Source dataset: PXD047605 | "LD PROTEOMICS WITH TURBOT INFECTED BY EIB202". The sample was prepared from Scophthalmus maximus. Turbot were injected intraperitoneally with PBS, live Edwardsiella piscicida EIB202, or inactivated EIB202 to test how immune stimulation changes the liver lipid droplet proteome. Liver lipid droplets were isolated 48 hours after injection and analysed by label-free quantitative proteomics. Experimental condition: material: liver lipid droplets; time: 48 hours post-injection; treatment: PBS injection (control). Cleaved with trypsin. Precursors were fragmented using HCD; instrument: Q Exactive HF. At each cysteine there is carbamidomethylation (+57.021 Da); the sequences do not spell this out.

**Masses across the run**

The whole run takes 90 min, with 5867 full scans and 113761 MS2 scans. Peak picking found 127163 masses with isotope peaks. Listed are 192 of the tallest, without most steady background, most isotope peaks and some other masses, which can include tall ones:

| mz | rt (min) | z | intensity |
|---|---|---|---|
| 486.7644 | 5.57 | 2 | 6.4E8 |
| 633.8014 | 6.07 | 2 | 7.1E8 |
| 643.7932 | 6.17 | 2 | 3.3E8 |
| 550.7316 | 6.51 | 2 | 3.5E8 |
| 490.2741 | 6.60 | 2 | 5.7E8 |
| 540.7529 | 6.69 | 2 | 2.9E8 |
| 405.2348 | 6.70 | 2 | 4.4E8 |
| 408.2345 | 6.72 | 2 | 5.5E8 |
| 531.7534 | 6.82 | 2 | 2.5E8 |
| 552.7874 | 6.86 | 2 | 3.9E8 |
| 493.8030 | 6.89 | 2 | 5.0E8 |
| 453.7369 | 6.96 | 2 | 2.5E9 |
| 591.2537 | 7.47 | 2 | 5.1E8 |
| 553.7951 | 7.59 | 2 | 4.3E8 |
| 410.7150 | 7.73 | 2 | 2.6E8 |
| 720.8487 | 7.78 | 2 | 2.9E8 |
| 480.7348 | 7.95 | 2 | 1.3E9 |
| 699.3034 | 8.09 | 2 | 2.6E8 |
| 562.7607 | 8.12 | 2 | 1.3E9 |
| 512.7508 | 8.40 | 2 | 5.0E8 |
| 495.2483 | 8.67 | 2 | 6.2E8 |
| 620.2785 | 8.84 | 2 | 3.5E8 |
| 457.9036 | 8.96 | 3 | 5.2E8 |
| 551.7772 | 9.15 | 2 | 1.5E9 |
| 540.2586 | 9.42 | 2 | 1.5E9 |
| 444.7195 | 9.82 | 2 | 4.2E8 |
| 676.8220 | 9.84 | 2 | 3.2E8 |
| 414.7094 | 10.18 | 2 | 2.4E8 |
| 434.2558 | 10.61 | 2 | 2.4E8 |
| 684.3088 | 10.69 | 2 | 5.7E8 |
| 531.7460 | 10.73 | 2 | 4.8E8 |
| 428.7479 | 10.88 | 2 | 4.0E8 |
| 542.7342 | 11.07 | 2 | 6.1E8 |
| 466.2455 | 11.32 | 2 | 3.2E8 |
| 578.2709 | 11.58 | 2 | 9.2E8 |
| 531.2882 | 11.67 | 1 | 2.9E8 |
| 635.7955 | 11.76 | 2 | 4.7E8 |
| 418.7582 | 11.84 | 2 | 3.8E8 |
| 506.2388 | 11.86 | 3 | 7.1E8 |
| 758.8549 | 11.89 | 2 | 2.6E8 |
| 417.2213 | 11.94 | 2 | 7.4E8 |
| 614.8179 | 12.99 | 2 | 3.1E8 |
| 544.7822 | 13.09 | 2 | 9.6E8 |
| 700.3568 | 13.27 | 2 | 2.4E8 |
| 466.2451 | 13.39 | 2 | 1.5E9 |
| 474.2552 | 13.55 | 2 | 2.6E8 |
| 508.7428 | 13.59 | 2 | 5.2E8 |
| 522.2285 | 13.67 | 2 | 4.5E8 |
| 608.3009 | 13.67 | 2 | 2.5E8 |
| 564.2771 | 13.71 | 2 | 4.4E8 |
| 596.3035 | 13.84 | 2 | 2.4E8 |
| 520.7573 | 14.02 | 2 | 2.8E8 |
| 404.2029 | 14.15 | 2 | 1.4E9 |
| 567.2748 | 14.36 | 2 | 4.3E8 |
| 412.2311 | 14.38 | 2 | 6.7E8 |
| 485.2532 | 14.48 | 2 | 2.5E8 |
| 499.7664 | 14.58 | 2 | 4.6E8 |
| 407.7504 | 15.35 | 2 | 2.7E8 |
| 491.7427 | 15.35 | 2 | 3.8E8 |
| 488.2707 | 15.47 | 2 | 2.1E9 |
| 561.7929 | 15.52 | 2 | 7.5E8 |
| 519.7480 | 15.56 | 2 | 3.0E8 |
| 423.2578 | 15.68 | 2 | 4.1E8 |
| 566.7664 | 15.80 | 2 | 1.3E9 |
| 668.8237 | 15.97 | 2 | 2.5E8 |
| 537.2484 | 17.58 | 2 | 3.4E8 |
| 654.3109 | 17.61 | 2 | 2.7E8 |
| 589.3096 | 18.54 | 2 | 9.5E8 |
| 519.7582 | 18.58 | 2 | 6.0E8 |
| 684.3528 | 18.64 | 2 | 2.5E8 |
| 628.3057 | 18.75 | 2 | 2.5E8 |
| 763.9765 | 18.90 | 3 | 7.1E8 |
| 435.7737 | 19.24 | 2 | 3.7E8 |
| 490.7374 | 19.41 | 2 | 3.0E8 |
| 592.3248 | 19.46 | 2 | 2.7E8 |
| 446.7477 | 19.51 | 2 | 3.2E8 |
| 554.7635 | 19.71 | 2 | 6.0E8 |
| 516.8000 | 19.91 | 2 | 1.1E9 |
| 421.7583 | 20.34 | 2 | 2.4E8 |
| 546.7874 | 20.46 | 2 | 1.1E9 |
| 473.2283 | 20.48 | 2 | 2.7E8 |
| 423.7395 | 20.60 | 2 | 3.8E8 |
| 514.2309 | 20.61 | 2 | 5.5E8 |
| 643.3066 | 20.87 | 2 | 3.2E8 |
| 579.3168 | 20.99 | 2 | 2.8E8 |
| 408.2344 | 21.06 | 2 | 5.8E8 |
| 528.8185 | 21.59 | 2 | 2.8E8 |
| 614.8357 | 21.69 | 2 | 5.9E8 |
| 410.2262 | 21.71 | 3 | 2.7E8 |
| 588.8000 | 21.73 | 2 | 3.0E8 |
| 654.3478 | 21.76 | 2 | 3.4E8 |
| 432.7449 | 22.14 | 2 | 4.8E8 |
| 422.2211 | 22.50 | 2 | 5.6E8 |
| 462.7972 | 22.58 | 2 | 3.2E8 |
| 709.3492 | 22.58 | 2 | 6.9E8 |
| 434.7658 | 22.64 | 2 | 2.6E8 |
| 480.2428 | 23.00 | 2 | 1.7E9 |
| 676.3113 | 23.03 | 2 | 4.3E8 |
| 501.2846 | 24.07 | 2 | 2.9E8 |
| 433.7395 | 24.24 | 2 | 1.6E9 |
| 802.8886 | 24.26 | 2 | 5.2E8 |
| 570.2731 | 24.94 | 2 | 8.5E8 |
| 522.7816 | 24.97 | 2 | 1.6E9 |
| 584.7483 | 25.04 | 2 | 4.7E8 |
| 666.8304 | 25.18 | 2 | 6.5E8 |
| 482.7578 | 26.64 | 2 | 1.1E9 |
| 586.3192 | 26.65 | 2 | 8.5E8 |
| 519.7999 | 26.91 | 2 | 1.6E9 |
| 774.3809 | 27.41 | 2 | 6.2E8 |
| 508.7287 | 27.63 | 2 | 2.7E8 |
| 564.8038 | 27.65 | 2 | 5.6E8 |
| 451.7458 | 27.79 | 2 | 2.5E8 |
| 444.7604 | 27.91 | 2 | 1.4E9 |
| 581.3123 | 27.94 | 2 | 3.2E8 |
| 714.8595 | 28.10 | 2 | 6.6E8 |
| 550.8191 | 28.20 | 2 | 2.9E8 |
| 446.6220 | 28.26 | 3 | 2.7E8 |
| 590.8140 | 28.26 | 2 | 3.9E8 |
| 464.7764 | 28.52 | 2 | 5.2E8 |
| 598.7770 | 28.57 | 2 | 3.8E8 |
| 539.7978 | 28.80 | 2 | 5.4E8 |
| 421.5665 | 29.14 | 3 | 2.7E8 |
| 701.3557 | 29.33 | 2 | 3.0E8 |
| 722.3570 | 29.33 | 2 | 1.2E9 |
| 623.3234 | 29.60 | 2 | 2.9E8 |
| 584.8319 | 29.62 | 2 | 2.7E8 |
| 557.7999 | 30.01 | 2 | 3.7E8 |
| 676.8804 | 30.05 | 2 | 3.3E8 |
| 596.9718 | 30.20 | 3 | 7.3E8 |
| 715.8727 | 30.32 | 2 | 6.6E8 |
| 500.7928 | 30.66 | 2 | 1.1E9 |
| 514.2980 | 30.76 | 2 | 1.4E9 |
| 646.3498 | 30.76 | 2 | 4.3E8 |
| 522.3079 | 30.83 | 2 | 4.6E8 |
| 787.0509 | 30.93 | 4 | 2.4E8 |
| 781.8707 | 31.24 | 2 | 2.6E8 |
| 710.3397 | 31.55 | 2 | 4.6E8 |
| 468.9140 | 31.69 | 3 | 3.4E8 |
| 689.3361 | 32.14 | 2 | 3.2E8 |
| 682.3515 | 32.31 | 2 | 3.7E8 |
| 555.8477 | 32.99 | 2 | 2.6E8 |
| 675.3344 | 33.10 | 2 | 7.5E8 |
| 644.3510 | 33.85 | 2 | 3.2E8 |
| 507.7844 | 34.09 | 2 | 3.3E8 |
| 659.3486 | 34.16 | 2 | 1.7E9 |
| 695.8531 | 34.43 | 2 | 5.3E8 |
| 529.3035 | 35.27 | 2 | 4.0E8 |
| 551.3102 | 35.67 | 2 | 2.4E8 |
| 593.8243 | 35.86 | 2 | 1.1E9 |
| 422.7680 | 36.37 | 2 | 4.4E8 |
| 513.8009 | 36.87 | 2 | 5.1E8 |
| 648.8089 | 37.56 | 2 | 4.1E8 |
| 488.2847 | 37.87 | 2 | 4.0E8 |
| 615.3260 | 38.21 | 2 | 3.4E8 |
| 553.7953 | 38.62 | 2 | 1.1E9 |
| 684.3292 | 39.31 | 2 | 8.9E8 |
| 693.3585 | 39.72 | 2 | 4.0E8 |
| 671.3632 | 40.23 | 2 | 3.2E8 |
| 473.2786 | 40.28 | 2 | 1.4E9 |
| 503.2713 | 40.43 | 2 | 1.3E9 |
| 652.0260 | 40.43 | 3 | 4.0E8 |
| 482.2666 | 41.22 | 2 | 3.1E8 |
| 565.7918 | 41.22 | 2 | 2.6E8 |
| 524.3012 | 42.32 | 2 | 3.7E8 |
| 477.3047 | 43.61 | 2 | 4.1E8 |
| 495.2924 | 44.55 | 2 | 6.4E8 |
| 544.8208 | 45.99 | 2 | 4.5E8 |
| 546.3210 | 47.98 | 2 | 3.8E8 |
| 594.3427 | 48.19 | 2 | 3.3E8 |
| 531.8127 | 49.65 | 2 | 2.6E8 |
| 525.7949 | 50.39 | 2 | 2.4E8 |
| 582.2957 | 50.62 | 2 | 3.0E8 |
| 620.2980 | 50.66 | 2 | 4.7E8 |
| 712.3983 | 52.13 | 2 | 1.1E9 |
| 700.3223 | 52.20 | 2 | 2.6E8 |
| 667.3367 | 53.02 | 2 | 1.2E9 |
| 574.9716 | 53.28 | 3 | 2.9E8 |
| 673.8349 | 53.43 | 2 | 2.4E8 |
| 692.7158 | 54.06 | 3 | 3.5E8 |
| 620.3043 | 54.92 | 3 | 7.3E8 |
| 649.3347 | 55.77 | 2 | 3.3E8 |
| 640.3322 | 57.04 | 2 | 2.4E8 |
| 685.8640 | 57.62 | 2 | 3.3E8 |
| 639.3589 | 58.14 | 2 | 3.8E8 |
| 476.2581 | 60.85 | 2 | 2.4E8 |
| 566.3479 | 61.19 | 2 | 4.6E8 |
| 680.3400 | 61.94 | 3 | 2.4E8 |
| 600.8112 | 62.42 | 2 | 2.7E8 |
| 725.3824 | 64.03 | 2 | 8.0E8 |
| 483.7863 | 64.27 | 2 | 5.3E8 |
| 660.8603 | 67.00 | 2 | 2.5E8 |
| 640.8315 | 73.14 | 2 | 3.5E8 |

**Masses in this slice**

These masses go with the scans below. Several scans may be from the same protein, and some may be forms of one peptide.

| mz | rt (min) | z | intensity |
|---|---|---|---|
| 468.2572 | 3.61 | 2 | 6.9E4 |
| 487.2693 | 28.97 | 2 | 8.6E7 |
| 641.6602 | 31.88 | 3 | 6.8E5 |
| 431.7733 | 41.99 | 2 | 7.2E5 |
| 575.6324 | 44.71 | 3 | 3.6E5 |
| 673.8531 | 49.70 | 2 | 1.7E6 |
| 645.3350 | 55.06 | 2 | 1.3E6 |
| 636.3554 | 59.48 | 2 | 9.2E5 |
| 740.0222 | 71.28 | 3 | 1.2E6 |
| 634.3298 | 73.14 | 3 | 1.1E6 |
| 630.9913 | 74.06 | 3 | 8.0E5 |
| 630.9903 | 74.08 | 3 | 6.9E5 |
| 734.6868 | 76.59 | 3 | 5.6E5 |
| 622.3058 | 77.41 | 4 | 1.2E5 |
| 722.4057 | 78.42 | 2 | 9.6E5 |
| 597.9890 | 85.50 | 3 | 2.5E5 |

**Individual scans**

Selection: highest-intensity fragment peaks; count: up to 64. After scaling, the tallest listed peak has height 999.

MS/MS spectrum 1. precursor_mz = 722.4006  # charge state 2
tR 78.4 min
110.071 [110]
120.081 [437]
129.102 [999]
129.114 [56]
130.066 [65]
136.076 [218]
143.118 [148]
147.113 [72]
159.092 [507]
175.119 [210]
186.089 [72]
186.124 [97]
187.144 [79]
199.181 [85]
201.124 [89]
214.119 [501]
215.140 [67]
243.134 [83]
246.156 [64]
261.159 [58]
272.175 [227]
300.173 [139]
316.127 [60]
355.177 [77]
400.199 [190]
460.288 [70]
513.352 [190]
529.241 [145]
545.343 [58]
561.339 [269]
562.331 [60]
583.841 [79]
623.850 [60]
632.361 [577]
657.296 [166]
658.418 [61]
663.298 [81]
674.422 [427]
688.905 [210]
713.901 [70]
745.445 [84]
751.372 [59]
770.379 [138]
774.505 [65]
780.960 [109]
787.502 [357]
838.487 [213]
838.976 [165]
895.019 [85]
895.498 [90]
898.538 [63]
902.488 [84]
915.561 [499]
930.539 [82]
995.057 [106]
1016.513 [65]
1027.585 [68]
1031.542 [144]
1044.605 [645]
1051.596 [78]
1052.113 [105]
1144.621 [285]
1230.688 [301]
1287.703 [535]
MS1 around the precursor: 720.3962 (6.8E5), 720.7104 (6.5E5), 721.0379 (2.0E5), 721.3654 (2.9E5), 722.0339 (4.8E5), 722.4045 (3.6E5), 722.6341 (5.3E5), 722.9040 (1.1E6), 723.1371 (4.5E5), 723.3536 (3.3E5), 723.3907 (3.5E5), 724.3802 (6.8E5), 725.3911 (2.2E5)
Fragment annotation: [(175.119, "y_1 +R"), (545.343, "y_5"), (658.418, "y_6 +I"), (902.488, "y_8 +DE"), (1031.542, "y_9 +E"), (1144.621, "y_10 +L"), (300.173, "b_2 +WL"), (272.175, "a_2"), (129.114, "imm(R)"), (159.092, "imm(W)")]
Interpretation: WLLEDEIVSALR (leaning, 65%)
From: KICSTOR complex protein SZT2 (SMAX5B_016359, A0A2U9C5N7), if the peptide is right

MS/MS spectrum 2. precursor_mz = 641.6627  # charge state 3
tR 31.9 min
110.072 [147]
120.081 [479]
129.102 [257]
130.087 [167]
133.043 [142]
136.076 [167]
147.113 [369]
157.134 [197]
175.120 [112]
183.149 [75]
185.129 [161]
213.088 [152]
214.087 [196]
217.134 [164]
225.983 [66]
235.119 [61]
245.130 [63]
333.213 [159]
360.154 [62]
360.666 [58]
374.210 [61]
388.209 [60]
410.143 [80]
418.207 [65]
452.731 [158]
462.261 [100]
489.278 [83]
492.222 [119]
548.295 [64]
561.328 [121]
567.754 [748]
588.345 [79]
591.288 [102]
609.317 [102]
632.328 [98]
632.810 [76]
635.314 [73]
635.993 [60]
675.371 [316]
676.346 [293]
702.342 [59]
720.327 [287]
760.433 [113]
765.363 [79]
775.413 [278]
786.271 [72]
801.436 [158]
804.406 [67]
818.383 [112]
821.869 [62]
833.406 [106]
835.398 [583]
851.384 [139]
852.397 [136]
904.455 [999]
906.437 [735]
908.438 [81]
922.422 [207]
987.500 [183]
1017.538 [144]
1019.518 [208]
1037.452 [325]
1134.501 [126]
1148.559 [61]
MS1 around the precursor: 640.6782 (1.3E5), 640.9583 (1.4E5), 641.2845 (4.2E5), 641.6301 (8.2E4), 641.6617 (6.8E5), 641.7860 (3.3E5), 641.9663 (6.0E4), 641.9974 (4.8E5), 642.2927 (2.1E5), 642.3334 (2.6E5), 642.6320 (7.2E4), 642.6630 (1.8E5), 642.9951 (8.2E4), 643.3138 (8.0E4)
Fragment annotation: [(147.113, "y_1 +K"), (333.213, "y_3 +SV"), (462.261, "y_4 +E"), (561.328, "y_5 +V"), (675.371, "y_6 +N"), (835.398, "y_7 +C"), (418.207, "y_7++"), (906.437, "y_8 +A"), (1019.518, "y_9 +I"), (1148.559, "y_10 +E"), (185.129, "b_2 +AL"), (676.346, "b_7"), (775.413, "b_8 +V"), (388.209, "b_8++"), (904.455, "b_9 +E"), (452.731, "b_9++"), (1017.538, "b_10 +I"), (129.102, "y_1-H2O"), (130.087, "y_1-NH3"), (818.383, "y_7-NH3"), (157.134, "a_2"), (635.993, "prec-NH3+++"), (235.119, "internal PH"), (492.222, "internal PHEGA"), (591.288, "internal PHEGAV"), (110.072, "imm(H)"), (133.043, "imm(C(cam))")]
Interpretation: ALPHEGAVEIACNVESVK (confident, 99%)
From: Putative formimidoyltransferase-cyclodeaminase-like (SMAX5B_021653, A0A2U9C7Y1)

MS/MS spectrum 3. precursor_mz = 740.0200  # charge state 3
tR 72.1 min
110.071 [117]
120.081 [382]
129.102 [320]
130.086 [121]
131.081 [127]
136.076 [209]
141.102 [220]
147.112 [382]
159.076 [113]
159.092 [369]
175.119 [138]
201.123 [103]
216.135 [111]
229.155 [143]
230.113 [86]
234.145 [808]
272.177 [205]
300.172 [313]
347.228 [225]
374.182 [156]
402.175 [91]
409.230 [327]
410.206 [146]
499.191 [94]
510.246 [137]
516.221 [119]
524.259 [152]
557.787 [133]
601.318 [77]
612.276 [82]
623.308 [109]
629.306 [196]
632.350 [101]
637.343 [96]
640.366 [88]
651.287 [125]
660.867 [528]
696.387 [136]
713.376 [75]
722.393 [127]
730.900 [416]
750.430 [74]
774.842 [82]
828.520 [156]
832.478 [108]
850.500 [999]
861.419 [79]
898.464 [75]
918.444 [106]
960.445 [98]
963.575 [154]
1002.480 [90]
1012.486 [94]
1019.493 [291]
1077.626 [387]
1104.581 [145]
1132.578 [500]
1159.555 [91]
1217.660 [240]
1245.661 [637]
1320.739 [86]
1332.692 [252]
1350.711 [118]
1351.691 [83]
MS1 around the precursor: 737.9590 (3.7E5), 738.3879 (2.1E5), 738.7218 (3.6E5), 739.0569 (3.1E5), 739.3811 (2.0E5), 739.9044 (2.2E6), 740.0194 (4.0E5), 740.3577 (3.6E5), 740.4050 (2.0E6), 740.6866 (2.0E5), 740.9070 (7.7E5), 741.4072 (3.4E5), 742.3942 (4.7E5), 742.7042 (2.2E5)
Fragment annotation: [(175.119, "y_1 +R"), (409.230, "y_3 +PH"), (524.259, "y_4 +D"), (637.343, "y_5 +L"), (750.430, "y_6 +L"), (1012.486, "y_8 +DM[Oxidation]"), (1159.555, "y_9 +F"), (774.842, "y_13++"), (300.172, "b_2 +LW"), (272.177, "a_2"), (110.071, "imm(H)"), (120.081, "imm(F)"), (159.092, "imm(W)")]
Interpretation: LWLEQTGCAFDM[Oxidation]LLDPHR (confident, 99%)
From: Uncharacterized protein (F2P81_024459, A0A6A4RU26)

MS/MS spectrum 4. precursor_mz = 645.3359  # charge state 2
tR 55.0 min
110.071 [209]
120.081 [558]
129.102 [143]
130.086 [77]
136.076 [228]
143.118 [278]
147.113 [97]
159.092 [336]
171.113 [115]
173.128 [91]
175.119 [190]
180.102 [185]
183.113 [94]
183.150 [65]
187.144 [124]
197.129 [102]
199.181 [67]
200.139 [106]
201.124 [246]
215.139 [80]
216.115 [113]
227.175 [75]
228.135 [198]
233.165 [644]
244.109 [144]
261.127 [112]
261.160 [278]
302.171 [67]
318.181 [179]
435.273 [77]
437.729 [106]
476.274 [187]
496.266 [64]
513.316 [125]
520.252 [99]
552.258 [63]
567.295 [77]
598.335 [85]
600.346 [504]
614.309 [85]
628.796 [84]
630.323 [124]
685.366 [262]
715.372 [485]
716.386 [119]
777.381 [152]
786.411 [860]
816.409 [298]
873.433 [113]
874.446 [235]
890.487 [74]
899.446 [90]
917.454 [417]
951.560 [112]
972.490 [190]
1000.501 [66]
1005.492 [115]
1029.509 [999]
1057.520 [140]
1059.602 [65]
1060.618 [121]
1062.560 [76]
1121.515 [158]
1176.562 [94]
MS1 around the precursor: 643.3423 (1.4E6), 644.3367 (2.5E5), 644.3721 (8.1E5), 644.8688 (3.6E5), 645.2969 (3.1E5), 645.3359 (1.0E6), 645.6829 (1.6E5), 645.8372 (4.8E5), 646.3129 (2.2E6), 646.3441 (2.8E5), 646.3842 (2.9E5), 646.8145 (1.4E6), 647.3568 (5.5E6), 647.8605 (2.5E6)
Fragment annotation: [(175.119, "y_1 +R"), (513.316, "y_4 +PLQ"), (600.346, "y_5 +S"), (715.372, "y_6 +D"), (786.411, "y_7 +A"), (972.490, "y_8 +W"), (1029.509, "y_9 +G"), (261.160, "b_2 +LF"), (318.181, "b_3 +G"), (233.165, "a_2"), (216.115, "internal GW-CO"), (244.109, "internal GW"), (120.081, "imm(F)"), (159.092, "imm(W)")]
Interpretation: LFGWADSPLQR (confident, 99%)
From: Putative formimidoyltransferase-cyclodeaminase-like (SMAX5B_021653, A0A2U9C7Y1)

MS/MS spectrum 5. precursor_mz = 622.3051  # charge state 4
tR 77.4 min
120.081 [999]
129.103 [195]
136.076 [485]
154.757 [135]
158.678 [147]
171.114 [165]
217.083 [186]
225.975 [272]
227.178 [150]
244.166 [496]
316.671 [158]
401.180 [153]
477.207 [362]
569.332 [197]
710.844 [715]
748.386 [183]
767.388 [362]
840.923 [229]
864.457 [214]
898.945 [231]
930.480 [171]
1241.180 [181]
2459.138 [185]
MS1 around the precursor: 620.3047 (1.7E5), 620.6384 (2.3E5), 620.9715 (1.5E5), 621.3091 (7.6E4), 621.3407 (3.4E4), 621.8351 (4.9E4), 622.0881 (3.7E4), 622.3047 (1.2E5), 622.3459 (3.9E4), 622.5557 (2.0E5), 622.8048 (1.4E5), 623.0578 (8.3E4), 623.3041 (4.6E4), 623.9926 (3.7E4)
Fragment annotation: [(244.166, "y_2 +PK"), (569.332, "y_5 +PDI"), (930.480, "y_8 +SHH"), (710.844, "y_12++"), (767.388, "y_13++ +L"), (840.923, "y_14++ +F"), (477.207, "b_4"), (129.103, "y_1-H2O"), (217.083, "internal TD"), (120.081, "imm(F)"), (136.076, "imm(Y)")]
Interpretation: QGYQLTDFLDDFISHHPDIPK (fairly confident, 90%)
From: KICSTOR complex protein SZT2 (SMAX5B_016359, A0A2U9C5N7)

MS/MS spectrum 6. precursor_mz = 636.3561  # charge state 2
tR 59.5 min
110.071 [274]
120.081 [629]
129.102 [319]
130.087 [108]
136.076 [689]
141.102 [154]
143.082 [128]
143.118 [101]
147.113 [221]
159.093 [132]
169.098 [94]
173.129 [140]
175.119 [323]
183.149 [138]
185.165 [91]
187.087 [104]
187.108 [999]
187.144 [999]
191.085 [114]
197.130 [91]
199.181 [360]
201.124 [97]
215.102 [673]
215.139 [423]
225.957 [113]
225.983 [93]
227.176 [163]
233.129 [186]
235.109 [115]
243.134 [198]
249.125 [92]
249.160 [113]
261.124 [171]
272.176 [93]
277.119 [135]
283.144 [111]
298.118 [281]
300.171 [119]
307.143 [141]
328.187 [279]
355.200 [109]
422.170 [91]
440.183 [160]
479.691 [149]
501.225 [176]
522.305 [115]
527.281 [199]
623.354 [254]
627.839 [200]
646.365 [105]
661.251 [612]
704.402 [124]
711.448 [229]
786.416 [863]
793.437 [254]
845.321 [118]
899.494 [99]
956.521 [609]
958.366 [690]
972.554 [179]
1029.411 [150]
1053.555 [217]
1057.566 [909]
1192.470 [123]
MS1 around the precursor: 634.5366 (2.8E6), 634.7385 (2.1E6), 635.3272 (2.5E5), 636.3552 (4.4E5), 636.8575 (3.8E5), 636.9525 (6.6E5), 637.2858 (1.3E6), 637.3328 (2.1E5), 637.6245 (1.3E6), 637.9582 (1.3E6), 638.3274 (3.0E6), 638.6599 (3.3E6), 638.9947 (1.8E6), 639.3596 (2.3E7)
Fragment annotation: [(175.119, "y_1 +R"), (522.305, "y_4 +SFL"), (623.354, "y_5 +T"), (786.416, "y_6 +Y"), (899.494, "y_7 +I"), (956.521, "y_8 +G"), (1057.566, "y_9 +T"), (215.139, "b_2 +TL"), (197.130, "b_2-H2O"), (355.200, "b_4-H2O"), (187.144, "a_2"), (627.839, "prec-NH3++"), (120.081, "imm(F)"), (136.076, "imm(Y)")]
Interpretation: TLTGIYTSFLR (confident, 99%)
From: NLR family member X1 (nlrx1, A0A8D3E6P4)

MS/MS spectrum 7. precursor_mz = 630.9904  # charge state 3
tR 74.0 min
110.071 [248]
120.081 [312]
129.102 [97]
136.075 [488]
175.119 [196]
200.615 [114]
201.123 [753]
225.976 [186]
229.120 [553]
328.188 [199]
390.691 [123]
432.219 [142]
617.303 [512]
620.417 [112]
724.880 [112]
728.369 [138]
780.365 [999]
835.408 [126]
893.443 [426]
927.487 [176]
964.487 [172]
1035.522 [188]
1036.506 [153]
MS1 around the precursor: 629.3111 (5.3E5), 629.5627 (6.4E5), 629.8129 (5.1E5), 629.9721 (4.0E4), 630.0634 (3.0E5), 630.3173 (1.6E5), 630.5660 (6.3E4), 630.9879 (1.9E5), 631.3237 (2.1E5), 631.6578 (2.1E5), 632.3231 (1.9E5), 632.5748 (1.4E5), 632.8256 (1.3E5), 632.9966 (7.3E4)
Fragment annotation: [(175.119, "y_1 +R"), (432.219, "y_4 +EGA"), (617.303, "y_6 +NA"), (780.365, "y_7 +Y"), (390.691, "y_7++"), (893.443, "y_8 +L"), (964.487, "y_9 +A"), (1035.522, "y_10 +A"), (229.120, "b_2 +DL"), (328.188, "b_3 +V"), (728.369, "b_7"), (927.487, "b_9 +QA"), (201.123, "a_2"), (136.075, "imm(Y)")]
Interpretation: DLVETVAQAALYNAEGAR (confident, 99%)
From: Putative formimidoyltransferase-cyclodeaminase-like (SMAX5B_021653, A0A2U9C7Y1)

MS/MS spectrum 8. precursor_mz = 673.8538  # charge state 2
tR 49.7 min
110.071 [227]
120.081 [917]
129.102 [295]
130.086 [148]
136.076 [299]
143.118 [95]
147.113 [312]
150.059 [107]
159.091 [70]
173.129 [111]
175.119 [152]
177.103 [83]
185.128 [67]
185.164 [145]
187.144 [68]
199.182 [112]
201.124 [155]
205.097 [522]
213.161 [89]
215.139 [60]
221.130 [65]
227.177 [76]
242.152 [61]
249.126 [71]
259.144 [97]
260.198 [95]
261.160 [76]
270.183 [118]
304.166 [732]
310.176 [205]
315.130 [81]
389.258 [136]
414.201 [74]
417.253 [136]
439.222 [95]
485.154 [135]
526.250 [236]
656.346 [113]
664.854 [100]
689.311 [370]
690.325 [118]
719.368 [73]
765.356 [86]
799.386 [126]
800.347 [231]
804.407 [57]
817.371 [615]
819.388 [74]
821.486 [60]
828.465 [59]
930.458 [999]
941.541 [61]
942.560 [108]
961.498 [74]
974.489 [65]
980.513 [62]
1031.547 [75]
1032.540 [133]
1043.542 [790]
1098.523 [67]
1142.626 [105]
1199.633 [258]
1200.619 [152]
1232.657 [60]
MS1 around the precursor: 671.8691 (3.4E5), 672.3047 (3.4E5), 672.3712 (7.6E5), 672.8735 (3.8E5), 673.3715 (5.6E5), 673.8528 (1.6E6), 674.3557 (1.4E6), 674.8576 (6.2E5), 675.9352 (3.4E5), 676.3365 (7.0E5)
Fragment annotation: [(147.113, "y_1 +K"), (310.176, "y_2 +Y"), (439.222, "y_3 +E"), (526.250, "y_4 +S"), (689.311, "y_5 +Y"), (817.371, "y_6 +Q"), (930.458, "y_7 +L"), (1043.542, "y_8 +L"), (1199.633, "y_10 +GV"), (205.097, "b_2 +FG"), (304.166, "b_3 +V"), (417.253, "b_4 +L"), (129.102, "y_1-H2O"), (130.086, "y_1-NH3"), (800.347, "y_6-NH3"), (177.103, "a_2"), (664.854, "prec-H2O++"), (185.164, "internal VL-CO"), (199.182, "internal LL-CO"), (213.161, "internal VL"), (227.177, "internal LL"), (242.152, "internal LQ"), (270.183, "internal GVL"), (120.081, "imm(F)"), (136.076, "imm(Y)")]
Interpretation: FGVLLQYSEYK (confident, 99%)
From: Uncharacterized protein (F2P81_024459, A0A6A4RU26)

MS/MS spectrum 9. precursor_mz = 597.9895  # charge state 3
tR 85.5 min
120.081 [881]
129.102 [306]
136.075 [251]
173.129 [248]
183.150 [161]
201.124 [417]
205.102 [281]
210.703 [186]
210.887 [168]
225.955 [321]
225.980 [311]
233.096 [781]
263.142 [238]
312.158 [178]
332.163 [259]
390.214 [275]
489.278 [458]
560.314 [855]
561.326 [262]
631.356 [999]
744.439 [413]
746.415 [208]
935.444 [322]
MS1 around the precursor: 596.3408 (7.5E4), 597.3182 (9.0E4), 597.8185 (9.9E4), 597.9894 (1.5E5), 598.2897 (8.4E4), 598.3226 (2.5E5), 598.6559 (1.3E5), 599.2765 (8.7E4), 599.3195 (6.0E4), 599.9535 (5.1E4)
Fragment annotation: [(390.214, "y_3 +QSR"), (489.278, "y_4 +V"), (560.314, "y_5 +A"), (631.356, "y_6 +A"), (744.439, "y_7 +L"), (201.124, "b_2 +LS"), (935.444, "b_8"), (173.129, "a_2"), (120.081, "imm(F)")]
Interpretation: LSFSELEELLAAVQSR (fairly confident, 90%)
From: KICSTOR complex protein SZT2 (SMAX5B_016359, A0A2U9C5N7)

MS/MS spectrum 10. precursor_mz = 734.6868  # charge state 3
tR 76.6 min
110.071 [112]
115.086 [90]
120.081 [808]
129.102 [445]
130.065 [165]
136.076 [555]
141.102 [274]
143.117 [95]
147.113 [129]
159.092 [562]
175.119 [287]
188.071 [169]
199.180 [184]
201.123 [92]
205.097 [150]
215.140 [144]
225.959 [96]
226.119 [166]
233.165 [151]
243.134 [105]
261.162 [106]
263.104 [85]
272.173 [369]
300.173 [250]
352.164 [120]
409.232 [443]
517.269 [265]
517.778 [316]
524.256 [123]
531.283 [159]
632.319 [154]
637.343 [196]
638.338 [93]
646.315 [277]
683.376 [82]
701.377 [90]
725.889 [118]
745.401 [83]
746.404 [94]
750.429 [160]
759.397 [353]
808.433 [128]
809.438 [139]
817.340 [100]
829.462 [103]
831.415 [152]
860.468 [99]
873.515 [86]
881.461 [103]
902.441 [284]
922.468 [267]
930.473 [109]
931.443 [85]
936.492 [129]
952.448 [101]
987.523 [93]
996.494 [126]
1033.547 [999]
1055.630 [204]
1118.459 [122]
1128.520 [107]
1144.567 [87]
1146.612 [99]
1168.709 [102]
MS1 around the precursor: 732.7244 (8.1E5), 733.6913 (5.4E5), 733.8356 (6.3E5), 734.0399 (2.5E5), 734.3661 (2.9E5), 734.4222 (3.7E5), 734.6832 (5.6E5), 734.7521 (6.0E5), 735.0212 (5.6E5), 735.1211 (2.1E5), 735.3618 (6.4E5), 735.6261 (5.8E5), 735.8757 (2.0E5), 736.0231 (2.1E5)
Relative to scan 3, the neutral mass is about 16.00 Da lighter. Shared peaks include scan 3's b_2, y_1, y_3, y_4, y_5 and y_6. Moved by the same mass: scan 3's y_8 to 996.494.
Fragment annotation: [(175.119, "y_1 +R"), (409.232, "y_3 +PH"), (524.256, "y_4 +D"), (637.343, "y_5 +L"), (750.429, "y_6 +L"), (881.461, "y_7 +M"), (996.494, "y_8 +D"), (300.173, "b_2 +LW"), (272.173, "a_2"), (110.071, "imm(H)"), (120.081, "imm(F)"), (159.092, "imm(W)")]
Interpretation: LWLEQTGCAFDMLLDPHR (fairly confident, 90%)
From: Uncharacterized protein (F2P81_024459, A0A6A4RU26)

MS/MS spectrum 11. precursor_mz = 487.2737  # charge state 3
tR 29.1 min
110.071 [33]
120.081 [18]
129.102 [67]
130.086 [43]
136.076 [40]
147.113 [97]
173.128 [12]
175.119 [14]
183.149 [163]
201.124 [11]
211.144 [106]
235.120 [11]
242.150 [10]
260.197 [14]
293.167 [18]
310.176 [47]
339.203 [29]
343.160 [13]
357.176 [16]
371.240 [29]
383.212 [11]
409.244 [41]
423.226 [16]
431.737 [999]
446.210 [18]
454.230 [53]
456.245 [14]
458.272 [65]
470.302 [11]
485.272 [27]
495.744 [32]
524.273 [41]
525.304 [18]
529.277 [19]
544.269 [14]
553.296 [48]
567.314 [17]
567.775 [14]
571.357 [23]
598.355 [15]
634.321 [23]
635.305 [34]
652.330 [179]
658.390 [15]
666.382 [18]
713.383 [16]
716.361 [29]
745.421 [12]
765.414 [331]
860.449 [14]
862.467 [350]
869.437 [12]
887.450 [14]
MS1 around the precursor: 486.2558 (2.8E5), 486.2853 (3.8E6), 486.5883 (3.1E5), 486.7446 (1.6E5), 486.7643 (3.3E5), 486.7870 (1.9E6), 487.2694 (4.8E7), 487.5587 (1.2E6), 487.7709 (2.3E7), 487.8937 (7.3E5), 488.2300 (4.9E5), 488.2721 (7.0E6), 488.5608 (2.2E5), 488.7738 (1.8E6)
Fragment annotation: [(147.113, "y_1 +K"), (260.197, "y_2 +L"), (446.210, "b_7++"), (495.744, "b_8++ +V"), (544.269, "b_9++ +P"), (129.102, "y_1-H2O"), (130.086, "y_1-NH3"), (110.071, "imm(H)"), (136.076, "imm(Y)")]
Interpretation: HLQPHYDVPLLK (fairly confident, 90%)
From: a variant or close relative of Putative tripartite motif-containing protein 16-like (SMAX5B_013739, A0A2U9BHX5)

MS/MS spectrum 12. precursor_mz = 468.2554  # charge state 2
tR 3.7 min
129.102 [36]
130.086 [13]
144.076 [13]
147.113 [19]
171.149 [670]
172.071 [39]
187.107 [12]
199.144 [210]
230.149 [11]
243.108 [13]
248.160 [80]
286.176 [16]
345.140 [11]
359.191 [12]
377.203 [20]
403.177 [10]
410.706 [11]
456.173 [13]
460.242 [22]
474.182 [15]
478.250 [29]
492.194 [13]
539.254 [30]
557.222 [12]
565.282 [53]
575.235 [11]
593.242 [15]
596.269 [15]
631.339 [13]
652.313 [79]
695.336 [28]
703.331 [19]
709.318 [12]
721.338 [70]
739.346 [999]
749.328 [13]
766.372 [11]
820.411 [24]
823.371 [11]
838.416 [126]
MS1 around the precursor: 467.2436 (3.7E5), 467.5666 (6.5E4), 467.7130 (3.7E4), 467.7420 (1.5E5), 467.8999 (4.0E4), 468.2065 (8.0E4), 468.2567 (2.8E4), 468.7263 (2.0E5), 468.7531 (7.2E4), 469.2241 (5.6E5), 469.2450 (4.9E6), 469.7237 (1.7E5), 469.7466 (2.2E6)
Fragment annotation: none made
Interpretation: unidentified
Seems to contain ions of: VVSSSTETK (2+), giving y_1 147.113, b_2 199.144, y_2 248.160, b_3 286.176, y_3 377.203, b_5 460.242, y_4 478.250, y_5 565.282, y_6 652.313, y_7 739.346, y_8 838.416

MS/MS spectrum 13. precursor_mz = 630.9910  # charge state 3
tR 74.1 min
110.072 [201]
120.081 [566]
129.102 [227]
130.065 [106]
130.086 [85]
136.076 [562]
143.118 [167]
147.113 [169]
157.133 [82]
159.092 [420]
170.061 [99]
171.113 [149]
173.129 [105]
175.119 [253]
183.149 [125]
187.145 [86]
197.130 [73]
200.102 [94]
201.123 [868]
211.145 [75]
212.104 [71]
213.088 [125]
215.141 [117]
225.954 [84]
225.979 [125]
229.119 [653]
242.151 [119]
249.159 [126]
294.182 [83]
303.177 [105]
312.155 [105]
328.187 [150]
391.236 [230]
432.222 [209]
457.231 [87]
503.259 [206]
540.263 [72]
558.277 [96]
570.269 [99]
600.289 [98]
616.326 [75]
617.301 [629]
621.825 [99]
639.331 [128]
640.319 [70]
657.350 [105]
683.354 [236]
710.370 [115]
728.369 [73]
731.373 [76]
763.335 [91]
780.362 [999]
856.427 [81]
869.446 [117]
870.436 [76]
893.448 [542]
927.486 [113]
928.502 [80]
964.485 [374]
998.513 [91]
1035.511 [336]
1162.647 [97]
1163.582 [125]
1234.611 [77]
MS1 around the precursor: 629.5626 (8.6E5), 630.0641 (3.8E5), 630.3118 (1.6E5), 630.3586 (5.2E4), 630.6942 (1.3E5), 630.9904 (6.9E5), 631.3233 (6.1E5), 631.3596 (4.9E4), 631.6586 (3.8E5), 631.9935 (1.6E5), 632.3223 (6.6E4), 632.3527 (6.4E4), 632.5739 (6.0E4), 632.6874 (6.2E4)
The same precursor as scan 7 and at about the same time. Recurring here: scan 7's b_9, y_1, y_4, y_6, y_7, y_8, y_9 and y_10.
Fragment annotation: [(175.119, "y_1 +R"), (303.177, "y_3 +GA"), (432.222, "y_4 +E"), (503.259, "y_5 +A"), (617.301, "y_6 +N"), (780.362, "y_7 +Y"), (893.448, "y_8 +L"), (964.485, "y_9 +A"), (1035.511, "y_10 +A"), (1163.582, "y_11 +Q"), (1234.611, "y_12 +A"), (229.119, "b_2 +DL"), (328.187, "b_3 +V"), (457.231, "b_4 +E"), (558.277, "b_5 +T"), (657.350, "b_6 +V"), (927.486, "b_9 +AQA"), (998.513, "b_10 +A"), (763.335, "y_7-NH3"), (540.263, "b_5-H2O"), (639.331, "b_6-H2O"), (710.370, "b_7-H2O"), (201.123, "a_2"), (143.118, "internal VA-CO"), (171.113, "internal VA"), (200.102, "internal AQ"), (136.076, "imm(Y)")]
Interpretation: DLVETVAQAALYNAEGAR (confident, 99%)
From: Putative formimidoyltransferase-cyclodeaminase-like (SMAX5B_021653, A0A2U9C7Y1)

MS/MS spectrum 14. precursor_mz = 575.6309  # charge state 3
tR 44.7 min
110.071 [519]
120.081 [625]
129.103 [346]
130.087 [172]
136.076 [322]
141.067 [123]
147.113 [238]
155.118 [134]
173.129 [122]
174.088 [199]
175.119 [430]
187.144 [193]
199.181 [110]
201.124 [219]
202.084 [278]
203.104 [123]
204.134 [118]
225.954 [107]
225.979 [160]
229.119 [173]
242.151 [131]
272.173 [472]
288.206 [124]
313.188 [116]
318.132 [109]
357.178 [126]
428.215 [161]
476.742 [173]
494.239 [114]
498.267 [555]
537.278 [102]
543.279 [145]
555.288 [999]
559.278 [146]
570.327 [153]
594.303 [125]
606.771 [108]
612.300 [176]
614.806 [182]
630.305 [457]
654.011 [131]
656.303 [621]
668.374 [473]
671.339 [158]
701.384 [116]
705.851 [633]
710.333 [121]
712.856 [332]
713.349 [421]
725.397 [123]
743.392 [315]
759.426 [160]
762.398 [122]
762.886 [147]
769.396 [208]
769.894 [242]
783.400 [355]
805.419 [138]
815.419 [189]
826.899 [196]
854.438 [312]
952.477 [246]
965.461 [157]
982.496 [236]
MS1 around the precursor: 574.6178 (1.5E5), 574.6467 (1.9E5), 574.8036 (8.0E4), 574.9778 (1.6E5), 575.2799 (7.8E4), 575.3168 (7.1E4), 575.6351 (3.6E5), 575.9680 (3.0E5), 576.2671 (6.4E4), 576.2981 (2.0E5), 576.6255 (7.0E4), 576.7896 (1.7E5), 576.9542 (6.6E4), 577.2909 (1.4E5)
Fragment annotation: [(175.119, "y_1 +R"), (272.173, "y_2 +P"), (498.267, "y_4 +PE"), (555.288, "y_5 +G"), (668.374, "y_6 +L"), (783.400, "y_7 +D"), (854.438, "y_8 +A"), (982.496, "y_9 +Q"), (203.104, "b_2 +TT"), (318.132, "b_3 +D"), (559.278, "b_5 +LQ"), (630.305, "b_6 +A"), (743.392, "b_7 +I"), (537.278, "y_5-H2O"), (965.461, "y_9-NH3"), (612.300, "b_6-H2O"), (313.188, "internal LQA"), (357.178, "internal DLQ"), (428.215, "internal DLQA")]
Interpretation: TTDLQAIQADLGPEPR (confident, 99%)
From: Putative formimidoyltransferase-cyclodeaminase-like (SMAX5B_021653, A0A2U9C7Y1)

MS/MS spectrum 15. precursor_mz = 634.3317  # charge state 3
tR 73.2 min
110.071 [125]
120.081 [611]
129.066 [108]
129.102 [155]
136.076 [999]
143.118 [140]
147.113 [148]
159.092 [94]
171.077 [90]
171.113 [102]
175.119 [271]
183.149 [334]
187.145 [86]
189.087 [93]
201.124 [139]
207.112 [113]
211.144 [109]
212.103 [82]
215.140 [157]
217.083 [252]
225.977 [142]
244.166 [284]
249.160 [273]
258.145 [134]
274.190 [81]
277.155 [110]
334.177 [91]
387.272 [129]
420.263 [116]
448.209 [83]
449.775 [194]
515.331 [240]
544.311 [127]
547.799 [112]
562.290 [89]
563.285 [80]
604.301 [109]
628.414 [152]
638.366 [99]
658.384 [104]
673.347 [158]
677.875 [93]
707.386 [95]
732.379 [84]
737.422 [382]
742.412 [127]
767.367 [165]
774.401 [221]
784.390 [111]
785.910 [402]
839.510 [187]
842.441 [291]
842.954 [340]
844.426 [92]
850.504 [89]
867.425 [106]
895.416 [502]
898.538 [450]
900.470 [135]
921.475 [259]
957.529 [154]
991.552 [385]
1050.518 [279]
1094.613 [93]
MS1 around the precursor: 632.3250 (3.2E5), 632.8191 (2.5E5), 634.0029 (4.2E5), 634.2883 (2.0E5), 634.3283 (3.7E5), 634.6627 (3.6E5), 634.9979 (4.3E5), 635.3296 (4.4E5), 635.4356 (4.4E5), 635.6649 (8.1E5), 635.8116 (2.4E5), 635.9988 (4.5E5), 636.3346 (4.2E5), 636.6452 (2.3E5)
Fragment annotation: [(175.119, "y_1 +R"), (707.386, "y_5"), (957.529, "y_7 +HI"), (547.799, "y_8++ +H"), (677.875, "y_10++ +FL"), (785.910, "y_12++ +SE"), (217.083, "b_2 +TD"), (189.087, "a_2"), (110.071, "imm(H)"), (120.081, "imm(F)"), (136.076, "imm(Y)")]
Interpretation: TDLSEFLHHIYQQLR as its M+1 isotope (fairly confident, 95%)
From: KICSTOR complex protein SZT2 (SMAX5B_016359, A0A2U9C5N7)

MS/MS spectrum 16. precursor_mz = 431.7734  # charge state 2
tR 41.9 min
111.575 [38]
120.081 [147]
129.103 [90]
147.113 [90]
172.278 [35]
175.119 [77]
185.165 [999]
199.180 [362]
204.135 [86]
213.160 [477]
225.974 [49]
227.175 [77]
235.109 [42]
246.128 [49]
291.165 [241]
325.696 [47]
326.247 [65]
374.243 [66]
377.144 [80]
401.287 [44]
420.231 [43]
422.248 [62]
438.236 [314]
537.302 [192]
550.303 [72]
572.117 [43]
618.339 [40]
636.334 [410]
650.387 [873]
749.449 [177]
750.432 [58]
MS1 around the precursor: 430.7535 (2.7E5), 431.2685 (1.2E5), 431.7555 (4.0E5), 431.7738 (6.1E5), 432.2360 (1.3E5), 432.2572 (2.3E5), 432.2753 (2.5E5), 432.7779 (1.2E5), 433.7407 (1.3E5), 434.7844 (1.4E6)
Fragment annotation: [(147.113, "y_1 +K"), (204.135, "y_2 +G"), (291.165, "y_3 +S"), (438.236, "y_4 +F"), (537.302, "y_5 +V"), (650.387, "y_6 +L"), (325.696, "y_6++"), (749.449, "y_7 +V"), (213.160, "b_2 +LV"), (326.247, "b_3 +L"), (129.103, "y_1-H2O"), (420.231, "y_4-H2O"), (185.165, "a_2"), (235.109, "internal FS"), (120.081, "imm(F)")]
Interpretation: LVLVFSGK (confident, 99%)
From: Phosphomevalonate kinase (pmvk, A0A8D3E0D7)

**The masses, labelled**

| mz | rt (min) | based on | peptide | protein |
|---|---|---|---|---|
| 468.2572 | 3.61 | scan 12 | unlabelled | - |
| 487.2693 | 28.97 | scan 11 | HLQPHYDVPLLK | a variant or close relative of Putative tripartite motif-containing protein 16-like (A0A2U9BHX5) |
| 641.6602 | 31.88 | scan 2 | ALPHEGAVEIACNVESVK | Putative formimidoyltransferase-cyclodeaminase-like (A0A2U9C7Y1) |
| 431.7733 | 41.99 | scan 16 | LVLVFSGK | pmvk |
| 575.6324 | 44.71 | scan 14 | TTDLQAIQADLGPEPR | Putative formimidoyltransferase-cyclodeaminase-like (A0A2U9C7Y1) |
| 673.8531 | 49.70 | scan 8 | FGVLLQYSEYK | Uncharacterized protein (A0A6A4RU26) |
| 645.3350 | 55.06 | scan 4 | LFGWADSPLQR | Putative formimidoyltransferase-cyclodeaminase-like (A0A2U9C7Y1) |
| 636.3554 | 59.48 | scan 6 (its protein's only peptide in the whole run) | TLTGIYTSFLR | nlrx1 (rests on one peptide) |
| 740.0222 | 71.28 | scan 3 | LWLEQTGCAFDM[Oxidation]LLDPHR | Uncharacterized protein (A0A6A4RU26) |
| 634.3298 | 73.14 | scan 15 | TDLSEFLHHIYQQLR as its M+1 isotope | KICSTOR complex protein SZT2 (A0A2U9C5N7) |
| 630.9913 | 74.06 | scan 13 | DLVETVAQAALYNAEGAR | Putative formimidoyltransferase-cyclodeaminase-like (A0A2U9C7Y1) |
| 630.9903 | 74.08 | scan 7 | DLVETVAQAALYNAEGAR | Putative formimidoyltransferase-cyclodeaminase-like (A0A2U9C7Y1) |
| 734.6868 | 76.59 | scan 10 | LWLEQTGCAFDMLLDPHR | Uncharacterized protein (A0A6A4RU26) |
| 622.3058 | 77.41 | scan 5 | QGYQLTDFLDDFISHHPDIPK | KICSTOR complex protein SZT2 (A0A2U9C5N7) |
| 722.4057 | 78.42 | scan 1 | WLLEDEIVSALR (uncertain) | KICSTOR complex protein SZT2 (A0A2U9C5N7), if the peptide is right |
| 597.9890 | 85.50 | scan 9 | LSFSELEELLAAVQSR | KICSTOR complex protein SZT2 (A0A2U9C5N7) |

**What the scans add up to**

- Scans 2, 4, 7, 13 and 14: 4 peptides of Putative formimidoyltransferase-cyclodeaminase-like (SMAX5B_021653, A0A2U9C7Y1). These scans cover residues 71-88, 186-196, 211-226 and 277-294 of its 377 residues.
- Scans 3, 8 and 10: 2 peptides of Uncharacterized protein (F2P81_024459, A0A6A4RU26). These scans cover residues 902-919 and 937-947 of its 1010 residues.
- Scans 5, 9 and 15: 3 peptides of KICSTOR complex protein SZT2 (SMAX5B_016359, A0A2U9C5N7). These scans cover residues 176-190, 3235-3255 and 3482-3497 of its 3613 residues. Scan 1 may belong here too.